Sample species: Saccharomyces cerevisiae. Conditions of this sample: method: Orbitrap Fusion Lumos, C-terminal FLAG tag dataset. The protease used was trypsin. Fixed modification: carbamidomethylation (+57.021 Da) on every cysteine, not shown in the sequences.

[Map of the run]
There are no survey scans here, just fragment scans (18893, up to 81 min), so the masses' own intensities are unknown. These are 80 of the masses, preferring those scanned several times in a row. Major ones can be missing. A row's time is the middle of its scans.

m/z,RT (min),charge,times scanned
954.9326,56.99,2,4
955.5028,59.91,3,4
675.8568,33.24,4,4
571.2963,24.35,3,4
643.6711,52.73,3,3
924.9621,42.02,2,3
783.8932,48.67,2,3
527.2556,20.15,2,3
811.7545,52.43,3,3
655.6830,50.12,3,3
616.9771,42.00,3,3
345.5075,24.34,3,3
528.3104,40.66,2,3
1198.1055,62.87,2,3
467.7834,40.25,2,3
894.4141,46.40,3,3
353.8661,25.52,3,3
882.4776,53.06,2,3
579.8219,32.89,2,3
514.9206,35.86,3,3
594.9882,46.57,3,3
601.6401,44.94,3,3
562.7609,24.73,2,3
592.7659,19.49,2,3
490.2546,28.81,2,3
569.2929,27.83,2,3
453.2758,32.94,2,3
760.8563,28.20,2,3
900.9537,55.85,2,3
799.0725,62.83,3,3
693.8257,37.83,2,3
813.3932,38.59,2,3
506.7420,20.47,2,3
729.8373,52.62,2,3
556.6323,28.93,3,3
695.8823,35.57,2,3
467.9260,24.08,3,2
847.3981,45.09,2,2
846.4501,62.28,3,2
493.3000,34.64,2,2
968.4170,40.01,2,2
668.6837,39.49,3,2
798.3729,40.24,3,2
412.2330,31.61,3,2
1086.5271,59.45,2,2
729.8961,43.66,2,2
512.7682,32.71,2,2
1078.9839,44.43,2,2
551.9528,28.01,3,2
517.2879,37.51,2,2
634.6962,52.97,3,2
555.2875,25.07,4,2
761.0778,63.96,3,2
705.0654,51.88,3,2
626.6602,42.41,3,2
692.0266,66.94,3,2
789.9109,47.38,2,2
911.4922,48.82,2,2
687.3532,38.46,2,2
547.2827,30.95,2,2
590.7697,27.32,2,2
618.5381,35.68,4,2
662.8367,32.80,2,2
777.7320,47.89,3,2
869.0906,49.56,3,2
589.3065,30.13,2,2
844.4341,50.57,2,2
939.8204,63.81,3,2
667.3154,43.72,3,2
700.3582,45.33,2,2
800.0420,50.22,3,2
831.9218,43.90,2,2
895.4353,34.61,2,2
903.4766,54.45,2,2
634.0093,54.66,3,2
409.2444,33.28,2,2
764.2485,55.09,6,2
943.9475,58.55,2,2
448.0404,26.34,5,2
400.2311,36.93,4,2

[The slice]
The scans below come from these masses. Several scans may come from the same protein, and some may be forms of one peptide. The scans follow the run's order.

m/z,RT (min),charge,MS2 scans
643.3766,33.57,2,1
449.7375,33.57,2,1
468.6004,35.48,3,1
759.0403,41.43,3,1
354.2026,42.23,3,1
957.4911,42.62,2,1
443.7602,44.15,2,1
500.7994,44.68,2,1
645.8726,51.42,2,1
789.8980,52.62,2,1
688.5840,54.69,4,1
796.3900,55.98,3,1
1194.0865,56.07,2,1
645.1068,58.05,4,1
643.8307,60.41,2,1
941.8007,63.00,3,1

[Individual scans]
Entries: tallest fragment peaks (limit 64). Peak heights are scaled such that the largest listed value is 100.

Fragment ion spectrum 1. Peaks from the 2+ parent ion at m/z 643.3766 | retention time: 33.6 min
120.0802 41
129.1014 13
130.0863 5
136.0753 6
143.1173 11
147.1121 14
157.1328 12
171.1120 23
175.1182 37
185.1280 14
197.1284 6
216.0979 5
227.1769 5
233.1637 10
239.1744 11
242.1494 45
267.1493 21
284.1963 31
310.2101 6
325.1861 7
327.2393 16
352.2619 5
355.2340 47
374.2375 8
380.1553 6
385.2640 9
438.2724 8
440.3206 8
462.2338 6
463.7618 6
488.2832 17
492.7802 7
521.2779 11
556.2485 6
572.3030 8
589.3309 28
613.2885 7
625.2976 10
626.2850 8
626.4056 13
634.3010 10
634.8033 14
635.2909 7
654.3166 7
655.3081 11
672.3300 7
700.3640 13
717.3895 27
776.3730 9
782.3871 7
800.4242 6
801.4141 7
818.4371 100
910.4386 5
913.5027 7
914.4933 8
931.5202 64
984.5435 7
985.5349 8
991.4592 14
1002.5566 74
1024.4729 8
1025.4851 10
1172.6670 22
Candidate peptides:
1) IGIALTQTNNIK [99%]
Source protein: Chromatin structure-remodeling complex protein RSC58 (RSC58, Q07979)
Ion assignments: 818.44 -> y7, 1002.56 -> y9, 931.52 -> y8, 355.23 -> b4, 242.15 -> GIA internal, 284.20 -> b3, 589.33 -> y5, 717.39 -> y6, 171.11 -> b2, 1172.67 -> y11, 488.28 -> y4, 327.24 -> a4, 185.13 -> IA internal, 147.11 -> y1, 129.10 -> y1-18, 700.36 -> y6-17, 157.13 -> IA-28 internal, 143.12 -> a2, 374.24 -> y3, 985.53 -> y9-17, 914.49 -> y8-17, 572.30 -> y5-17, 984.54 -> y9-18, 913.50 -> y8-18, 492.78 -> y9-18^2, 801.41 -> y7-17, 800.42 -> y7-18, 130.09 -> y1-17, 216.10 -> TN internal

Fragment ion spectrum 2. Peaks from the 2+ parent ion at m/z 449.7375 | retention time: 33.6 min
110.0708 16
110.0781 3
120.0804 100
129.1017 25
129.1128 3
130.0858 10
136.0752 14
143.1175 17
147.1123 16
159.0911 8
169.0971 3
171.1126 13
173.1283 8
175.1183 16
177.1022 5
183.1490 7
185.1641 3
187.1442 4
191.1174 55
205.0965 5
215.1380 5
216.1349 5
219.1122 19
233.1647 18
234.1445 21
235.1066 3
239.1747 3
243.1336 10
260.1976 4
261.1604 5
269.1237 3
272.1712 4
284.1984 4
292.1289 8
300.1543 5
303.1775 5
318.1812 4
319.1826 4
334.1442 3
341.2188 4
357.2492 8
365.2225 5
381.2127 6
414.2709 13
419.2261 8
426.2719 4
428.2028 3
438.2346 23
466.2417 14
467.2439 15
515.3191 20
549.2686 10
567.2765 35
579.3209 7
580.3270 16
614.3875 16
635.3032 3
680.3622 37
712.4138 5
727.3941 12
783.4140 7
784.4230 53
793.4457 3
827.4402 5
Candidate peptides:
1) AFIEGFSK [99%]
Source protein: Ubiquitin fusion degradation protein 4 (UFD4, P33202)
Ion assignments: 120.08 -> immonium F, 191.12 -> a2, 680.36 -> y6, 567.28 -> y5, 129.10 -> y1-18, 438.23 -> y4, 234.14 -> y2, 219.11 -> b2, 233.16 -> FI-28 internal, 147.11 -> y1, 549.27 -> y5-18, 130.09 -> y1-17, 243.13 -> IE internal, 292.13 -> GFS internal, 381.21 -> y3, 216.13 -> y2-18, 300.15 -> IEG internal, 205.10 -> GF internal, 177.10 -> GF-28 internal, 261.16 -> FI internal, 215.14 -> IE-28 internal, 235.11 -> FS internal
Probable co-eluting peptide: IGFIYQR (2+, m/z 448.75): 171.11 -> b2, 175.12 -> y1, 303.18 -> y2, 318.18 -> b3, 466.24 -> y3, 579.32 -> y4, 783.41 -> y6

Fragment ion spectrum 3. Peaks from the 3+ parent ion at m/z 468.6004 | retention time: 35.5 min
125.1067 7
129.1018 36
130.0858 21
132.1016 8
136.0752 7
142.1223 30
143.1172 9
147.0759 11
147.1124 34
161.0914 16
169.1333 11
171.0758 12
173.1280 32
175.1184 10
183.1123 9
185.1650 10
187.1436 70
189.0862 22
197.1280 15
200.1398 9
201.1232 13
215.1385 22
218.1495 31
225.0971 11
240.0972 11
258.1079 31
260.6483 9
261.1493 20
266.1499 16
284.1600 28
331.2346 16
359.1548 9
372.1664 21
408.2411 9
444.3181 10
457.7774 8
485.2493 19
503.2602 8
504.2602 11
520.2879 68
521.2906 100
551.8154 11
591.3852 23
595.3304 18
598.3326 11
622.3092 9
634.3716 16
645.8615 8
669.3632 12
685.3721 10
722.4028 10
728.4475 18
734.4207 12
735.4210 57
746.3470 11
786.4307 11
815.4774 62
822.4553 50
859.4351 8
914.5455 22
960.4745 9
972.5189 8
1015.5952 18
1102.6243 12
Candidate peptides:
1) ITSSTVSHFILAK [99%]
Source protein: Ubiquitin fusion degradation protein 4 (UFD4, P33202)
Ion assignments: 187.14 -> a2, 815.48 -> y7, 129.10 -> y1-18, 147.11 -> y1, 218.15 -> y2, 284.16 -> b3-18, 591.39 -> y5, 914.55 -> y8, 215.14 -> b2, 372.17 -> SHF internal, 130.09 -> y1-17, 485.25 -> SHFI internal, 728.45 -> y6, 595.33 -> y11^2, 1015.60 -> y9, 331.23 -> y3, 197.13 -> b2-18, 201.12 -> y2-17, 1102.62 -> y10, 551.82 -> y10^2, 444.32 -> y4, 408.24 -> y7^2, 960.47 -> b9, 200.14 -> y2-18, 457.78 -> y8^2, 645.86 -> y12^2

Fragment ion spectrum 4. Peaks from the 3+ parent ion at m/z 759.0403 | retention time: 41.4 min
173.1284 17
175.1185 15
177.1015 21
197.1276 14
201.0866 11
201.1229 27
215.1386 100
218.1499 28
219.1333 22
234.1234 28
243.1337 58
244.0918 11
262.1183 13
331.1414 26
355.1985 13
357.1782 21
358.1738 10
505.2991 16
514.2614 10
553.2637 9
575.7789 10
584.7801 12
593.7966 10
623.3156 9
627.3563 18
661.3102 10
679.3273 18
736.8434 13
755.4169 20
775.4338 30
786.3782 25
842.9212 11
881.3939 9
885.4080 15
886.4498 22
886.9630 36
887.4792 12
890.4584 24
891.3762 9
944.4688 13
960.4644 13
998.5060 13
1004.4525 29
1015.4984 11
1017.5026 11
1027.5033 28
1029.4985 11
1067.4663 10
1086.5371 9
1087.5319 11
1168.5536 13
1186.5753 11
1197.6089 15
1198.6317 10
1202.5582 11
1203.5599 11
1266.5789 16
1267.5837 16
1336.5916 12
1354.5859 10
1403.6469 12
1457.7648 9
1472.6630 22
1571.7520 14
Candidate peptides:
1) LENFSIVDCGLHDGGGVSSLAK [99%]
Source protein: Ubiquitin fusion degradation protein 4 (UFD4, P33202)
Ion assignments: 215.14 -> a2, 243.13 -> b2, 775.43 -> y9, 234.12 -> NF-28 internal, 218.15 -> y2, 201.12 -> y2-17, 331.14 -> CGL internal, 786.38 -> y16^2, 890.46 -> y10, 1472.66 -> y15, 357.18 -> b3, 679.33 -> y14^2, 505.30 -> y5, 1197.61 -> y13, 1571.75 -> y16, 262.12 -> NF internal, 736.84 -> y15^2, 842.92 -> y17^2, 244.09 -> EN internal, 514.26 -> y11^2

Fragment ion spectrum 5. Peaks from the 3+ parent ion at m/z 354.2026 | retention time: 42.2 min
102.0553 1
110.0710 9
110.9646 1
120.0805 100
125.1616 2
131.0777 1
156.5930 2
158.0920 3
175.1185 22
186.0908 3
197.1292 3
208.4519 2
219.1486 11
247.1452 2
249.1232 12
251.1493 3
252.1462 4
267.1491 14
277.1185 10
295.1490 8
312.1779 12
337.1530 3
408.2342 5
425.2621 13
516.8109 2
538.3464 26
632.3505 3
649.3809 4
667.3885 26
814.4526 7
Candidate peptides:
1) VFFELLHR [99%]
Source protein: Ubiquitin fusion degradation protein 4 (UFD4, P33202)
Ion assignments: 120.08 -> immonium F, 538.35 -> y4, 667.39 -> y5, 175.12 -> y1, 425.26 -> y3, 249.12 -> FE-28 internal, 312.18 -> y2, 219.15 -> a2, 277.12 -> FE internal, 110.07 -> immonium H, 295.15 -> y2-17, 814.45 -> y6, 408.23 -> y3-17, 649.38 -> y5-18, 158.09 -> y1-17, 251.15 -> LH internal, 156.59 -> y2^2, 247.15 -> b2, 102.06 -> immonium E

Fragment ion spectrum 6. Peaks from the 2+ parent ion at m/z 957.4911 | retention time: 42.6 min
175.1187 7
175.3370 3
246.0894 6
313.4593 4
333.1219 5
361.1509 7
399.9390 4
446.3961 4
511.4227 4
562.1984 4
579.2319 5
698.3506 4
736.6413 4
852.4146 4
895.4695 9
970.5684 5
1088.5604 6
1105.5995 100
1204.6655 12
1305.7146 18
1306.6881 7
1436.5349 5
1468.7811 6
Candidate peptides:
1) ISMNYTVPISQTYQIR [90%]
Source protein: Chromatin structure-remodeling complex protein RSC58 (RSC58, Q07979)
Ion assignments: 1105.60 -> y9, 1305.71 -> y11, 1204.67 -> y10, 895.47 -> y7, 175.12 -> y1, 1468.78 -> y12, 246.09 -> MN internal, 333.12 -> SMN internal

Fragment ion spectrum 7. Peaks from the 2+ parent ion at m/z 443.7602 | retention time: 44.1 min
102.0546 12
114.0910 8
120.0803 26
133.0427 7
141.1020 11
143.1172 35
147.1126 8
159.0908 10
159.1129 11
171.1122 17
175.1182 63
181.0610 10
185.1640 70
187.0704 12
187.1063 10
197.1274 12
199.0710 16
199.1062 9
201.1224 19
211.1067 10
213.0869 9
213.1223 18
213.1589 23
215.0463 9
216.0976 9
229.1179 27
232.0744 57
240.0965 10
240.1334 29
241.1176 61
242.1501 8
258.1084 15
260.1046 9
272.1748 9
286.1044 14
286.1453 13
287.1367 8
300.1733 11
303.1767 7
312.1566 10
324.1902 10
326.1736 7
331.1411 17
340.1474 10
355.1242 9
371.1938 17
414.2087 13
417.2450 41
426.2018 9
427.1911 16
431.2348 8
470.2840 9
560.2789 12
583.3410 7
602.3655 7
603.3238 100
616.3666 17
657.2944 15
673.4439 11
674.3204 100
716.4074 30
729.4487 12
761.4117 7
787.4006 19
Candidate peptides:
1) GLIWLER [95%]
Source protein: Chromatin structure-remodeling complex protein RSC58 (RSC58, Q07979)
Ion assignments: 603.32 -> y4, 175.12 -> y1, 417.25 -> y3, 143.12 -> a2, 716.41 -> y5, 171.11 -> b2, 102.05 -> immonium E, 159.09 -> immonium W, 287.14 -> y2-17

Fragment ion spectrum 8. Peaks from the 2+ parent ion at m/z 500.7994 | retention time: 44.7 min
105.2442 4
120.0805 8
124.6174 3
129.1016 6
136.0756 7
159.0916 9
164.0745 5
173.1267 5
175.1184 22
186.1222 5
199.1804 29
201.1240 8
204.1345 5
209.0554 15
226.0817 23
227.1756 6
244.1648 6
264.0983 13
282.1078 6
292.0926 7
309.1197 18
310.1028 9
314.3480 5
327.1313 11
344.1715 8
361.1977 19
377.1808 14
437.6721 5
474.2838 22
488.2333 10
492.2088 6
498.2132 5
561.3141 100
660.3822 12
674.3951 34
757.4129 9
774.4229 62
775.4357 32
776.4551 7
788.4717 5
Candidate peptides:
1) LINVWSIR [99%]
Source protein: tRNA-specific adenosine deaminase subunit TAD3 (TAD3, Q9URQ3)
Ion assignments: 561.31 -> y4, 774.42 -> y6, 199.18 -> a2, 175.12 -> y1, 660.38 -> y5, 159.09 -> immonium W, 201.12 -> SI internal, 227.18 -> b2, 173.13 -> SI-28 internal

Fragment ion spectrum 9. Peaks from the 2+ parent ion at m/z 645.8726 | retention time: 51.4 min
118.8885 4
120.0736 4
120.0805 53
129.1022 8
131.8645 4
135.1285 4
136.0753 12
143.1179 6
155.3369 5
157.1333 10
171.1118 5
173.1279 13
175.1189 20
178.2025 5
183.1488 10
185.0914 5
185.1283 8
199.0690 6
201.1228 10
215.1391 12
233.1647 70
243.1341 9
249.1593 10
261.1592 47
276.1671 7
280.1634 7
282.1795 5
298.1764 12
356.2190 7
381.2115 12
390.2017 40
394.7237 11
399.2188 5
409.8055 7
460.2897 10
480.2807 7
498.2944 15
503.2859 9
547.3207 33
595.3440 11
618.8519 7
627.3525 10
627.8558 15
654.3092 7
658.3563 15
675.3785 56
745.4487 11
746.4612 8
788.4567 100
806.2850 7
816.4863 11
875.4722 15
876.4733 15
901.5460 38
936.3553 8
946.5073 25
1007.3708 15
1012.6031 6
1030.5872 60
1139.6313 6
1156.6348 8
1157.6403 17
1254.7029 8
Candidate peptides:
1) FLEILQSALTR [99%]
Source protein: Ubiquitin fusion degradation protein 4 (UFD4, P33202)
Ion assignments: 788.46 -> y7, 233.16 -> a2, 1030.59 -> y9, 675.38 -> y6, 120.08 -> immonium F, 261.16 -> b2, 390.20 -> b3, 901.55 -> y8, 547.32 -> y5, 175.12 -> y1, 658.36 -> y6-17, 215.14 -> LT internal, 460.29 -> y4, 157.13 -> AL-28 internal, 243.13 -> LE internal, 503.29 -> b4, 185.13 -> AL internal, 356.22 -> LEI internal, 276.17 -> y2

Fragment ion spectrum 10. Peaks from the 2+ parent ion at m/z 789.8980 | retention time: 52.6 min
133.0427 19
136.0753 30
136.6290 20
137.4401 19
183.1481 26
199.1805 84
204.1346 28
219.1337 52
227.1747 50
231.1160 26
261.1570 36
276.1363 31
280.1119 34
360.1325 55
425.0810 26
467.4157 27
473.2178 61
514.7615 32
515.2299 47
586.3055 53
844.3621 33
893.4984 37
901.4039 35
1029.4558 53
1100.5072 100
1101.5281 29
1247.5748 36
Candidate peptides:
1) LCQAIEEGAGAFLLS [99%]
Source protein: Ubiquitin fusion degradation protein 4 (UFD4, P33202)
Ion assignments: 1100.51 -> b11, 473.22 -> b4, 360.13 -> CQA internal, 1029.46 -> b10, 586.31 -> b5, 219.13 -> y2, 1247.57 -> b12, 901.40 -> b8, 276.14 -> GAF internal, 133.04 -> immonium C(cam)

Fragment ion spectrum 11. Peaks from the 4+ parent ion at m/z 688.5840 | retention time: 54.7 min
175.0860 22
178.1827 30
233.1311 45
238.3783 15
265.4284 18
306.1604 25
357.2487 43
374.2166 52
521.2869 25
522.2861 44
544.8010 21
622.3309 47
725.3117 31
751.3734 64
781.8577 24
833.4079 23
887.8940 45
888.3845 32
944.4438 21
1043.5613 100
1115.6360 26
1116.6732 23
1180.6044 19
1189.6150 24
Candidate peptides:
1) SHDNNEFGSNPLHLPDILETFAQR [90%]
Source protein: Ubiquitin fusion degradation protein 4 (UFD4, P33202)
Ion assignments: 751.37 -> y6, 374.22 -> y3, 622.33 -> y5, 887.89 -> b16^2, 725.31 -> b13^2, 521.29 -> y4, 1189.62 -> y10, 781.86 -> b14^2, 944.44 -> b17^2

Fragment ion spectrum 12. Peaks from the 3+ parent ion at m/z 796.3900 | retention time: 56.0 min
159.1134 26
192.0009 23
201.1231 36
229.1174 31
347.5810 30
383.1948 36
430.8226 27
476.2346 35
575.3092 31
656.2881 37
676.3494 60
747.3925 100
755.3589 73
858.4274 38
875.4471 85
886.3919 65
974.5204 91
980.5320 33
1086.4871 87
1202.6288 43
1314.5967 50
Candidate peptides:
1) VSADDPAVMAEVEVVQATVEAEK [99%]
Source protein: Low-affinity glucose transporter HXT4 (HXT4, P32467)
Ion assignments: 747.39 -> y7, 974.52 -> y9, 1086.49 -> b11, 875.45 -> y8, 755.36 -> b8, 886.39 -> b9, 676.35 -> y6, 1314.60 -> b13, 1202.63 -> y11, 858.43 -> y8-17, 656.29 -> b7, 201.12 -> TV internal, 383.19 -> DPAV internal, 476.23 -> y4, 575.31 -> y5, 229.12 -> EV internal, 159.11 -> a2

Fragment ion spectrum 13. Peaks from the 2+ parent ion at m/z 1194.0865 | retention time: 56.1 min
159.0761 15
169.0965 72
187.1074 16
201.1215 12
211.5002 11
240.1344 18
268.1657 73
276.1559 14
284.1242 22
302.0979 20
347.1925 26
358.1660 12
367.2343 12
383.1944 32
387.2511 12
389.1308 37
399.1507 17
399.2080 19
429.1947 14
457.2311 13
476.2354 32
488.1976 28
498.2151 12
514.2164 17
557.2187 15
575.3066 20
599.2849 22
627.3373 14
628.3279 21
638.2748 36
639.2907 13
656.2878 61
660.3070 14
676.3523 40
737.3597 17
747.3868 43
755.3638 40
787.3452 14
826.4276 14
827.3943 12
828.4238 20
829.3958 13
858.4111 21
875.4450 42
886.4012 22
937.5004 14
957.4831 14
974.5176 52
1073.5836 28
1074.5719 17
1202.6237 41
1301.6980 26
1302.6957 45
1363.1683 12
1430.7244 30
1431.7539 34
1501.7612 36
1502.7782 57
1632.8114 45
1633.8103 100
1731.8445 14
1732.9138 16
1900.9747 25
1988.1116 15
The same neutral mass as scan 12, at another charge and at about the same time. The peaks in common include that scan's b9, y4, y5, y6, y7, y8, y9 and y11.
Candidate peptides:
1) VSADDPAVMAEVEVVQATVEAEK [99%]
Source protein: Low-affinity glucose transporter HXT4 (HXT4, P32467)
Ion assignments: 268.17 -> PAV internal, 169.10 -> b2-18, 656.29 -> b7, 974.52 -> y9, 1632.81 -> y15, 747.39 -> y7, 875.45 -> y8, 1202.62 -> y11, 755.36 -> b8, 676.35 -> y6, 389.13 -> SADD internal, 638.27 -> b7-18, 1501.76 -> y14, 476.24 -> y4, 383.19 -> DPAV internal, 1430.72 -> y13, 1073.58 -> y10, 488.20 -> b5, 347.19 -> y3, 1301.70 -> y12, 599.28 -> PAVMAE internal, 284.12 -> DPA internal, 886.40 -> b9, 858.41 -> y8-17, 575.31 -> y5, 302.10 -> ADD internal, 399.21 -> PAVM internal, 240.13 -> b3-18, 399.15 -> ADDP internal, 187.11 -> b2, 159.08 -> SA internal, 957.48 -> y9-17, 429.19 -> AEVE internal, 276.16 -> y2, 457.23 -> EVEV internal, 201.12 -> TV internal

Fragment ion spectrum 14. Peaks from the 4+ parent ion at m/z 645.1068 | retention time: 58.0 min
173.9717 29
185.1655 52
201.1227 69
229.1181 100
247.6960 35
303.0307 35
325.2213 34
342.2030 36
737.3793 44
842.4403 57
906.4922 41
Candidate peptides:
1) IDLVEPVKPFIEQMHVELAELK [60%]
2) another sequence or form [40%]
Source protein: Alpha N-terminal protein methyltransferase 1 (TAE1, P38340), if the peptide is right
Ion assignments: 229.12 -> b2, 201.12 -> a2, 842.44 -> y14^2, 906.49 -> y15^2, 342.20 -> b3, 325.22 -> PVK internal

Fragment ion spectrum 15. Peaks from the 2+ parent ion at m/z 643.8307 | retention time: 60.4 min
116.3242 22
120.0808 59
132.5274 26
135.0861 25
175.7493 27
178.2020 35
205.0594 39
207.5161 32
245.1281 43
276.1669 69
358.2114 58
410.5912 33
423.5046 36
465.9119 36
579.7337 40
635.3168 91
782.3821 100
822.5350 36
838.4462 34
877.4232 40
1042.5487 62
Candidate peptides:
1) FPFLFPFDTR [90%]
Source protein: Ubiquitin fusion degradation protein 4 (UFD4, P33202)
Ion assignments: 782.38 -> y6, 635.32 -> y5, 276.17 -> y2, 1042.55 -> y8, 120.08 -> immonium F, 358.21 -> PFL internal, 245.13 -> b2

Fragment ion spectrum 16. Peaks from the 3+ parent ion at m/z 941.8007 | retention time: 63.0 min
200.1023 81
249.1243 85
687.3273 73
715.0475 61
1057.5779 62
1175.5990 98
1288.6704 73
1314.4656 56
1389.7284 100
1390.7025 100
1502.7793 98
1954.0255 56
Candidate peptides:
1) EFAQVDTGSSADILTLLDFLHSCGVK [60%]
2) another sequence or form [40%]
Source protein: Ubiquitin fusion degradation protein 4 (UFD4, P33202), if the peptide is right
Ion assignments: 1389.73 -> y12, 1175.60 -> y10, 1502.78 -> y13, 249.12 -> a2, 200.10 -> AQ internal, 1288.67 -> y11, 687.33 -> y6

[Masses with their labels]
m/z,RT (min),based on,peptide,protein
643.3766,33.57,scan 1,IGIALTQTNNIK,RSC58
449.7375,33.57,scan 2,AFIEGFSK,UFD4
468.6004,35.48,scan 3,ITSSTVSHFILAK,UFD4
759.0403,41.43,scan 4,LENFSIVDCGLHDGGGVSSLAK,UFD4
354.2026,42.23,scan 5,VFFELLHR,UFD4
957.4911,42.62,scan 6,ISMNYTVPISQTYQIR,RSC58
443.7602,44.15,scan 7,GLIWLER,RSC58
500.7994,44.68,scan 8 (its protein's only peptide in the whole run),LINVWSIR,TAD3 (rests on one peptide)
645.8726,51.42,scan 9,FLEILQSALTR,UFD4
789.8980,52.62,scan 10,LCQAIEEGAGAFLLS,UFD4
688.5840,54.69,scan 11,SHDNNEFGSNPLHLPDILETFAQR,UFD4
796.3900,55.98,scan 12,VSADDPAVMAEVEVVQATVEAEK,HXT4
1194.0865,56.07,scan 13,VSADDPAVMAEVEVVQATVEAEK,HXT4
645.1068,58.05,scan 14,IDLVEPVKPFIEQMHVELAELK (uncertain),"TAE1, if the peptide is right"
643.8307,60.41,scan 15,FPFLFPFDTR,UFD4
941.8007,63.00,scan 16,EFAQVDTGSSADILTLLDFLHSCGVK (uncertain),"UFD4, if the peptide is right"

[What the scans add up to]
- Scans 1, 6 and 7: 3 peptides of Chromatin structure-remodeling complex protein RSC58 (RSC58, Q07979). These scans cover residues 138-149, 183-198 and 307-313 of its 502 residues.
- Scans 2, 3, 4, 5, 9, 10, 11 and 15: 8 peptides of Ubiquitin fusion degradation protein 4 (UFD4, P33202). These scans cover residues 105-128, 773-785, 798-830, 1049-1058, 1228-1235, 1332-1339 and 1469-1483 of its 1483 residues. Scan 16 may belong here too.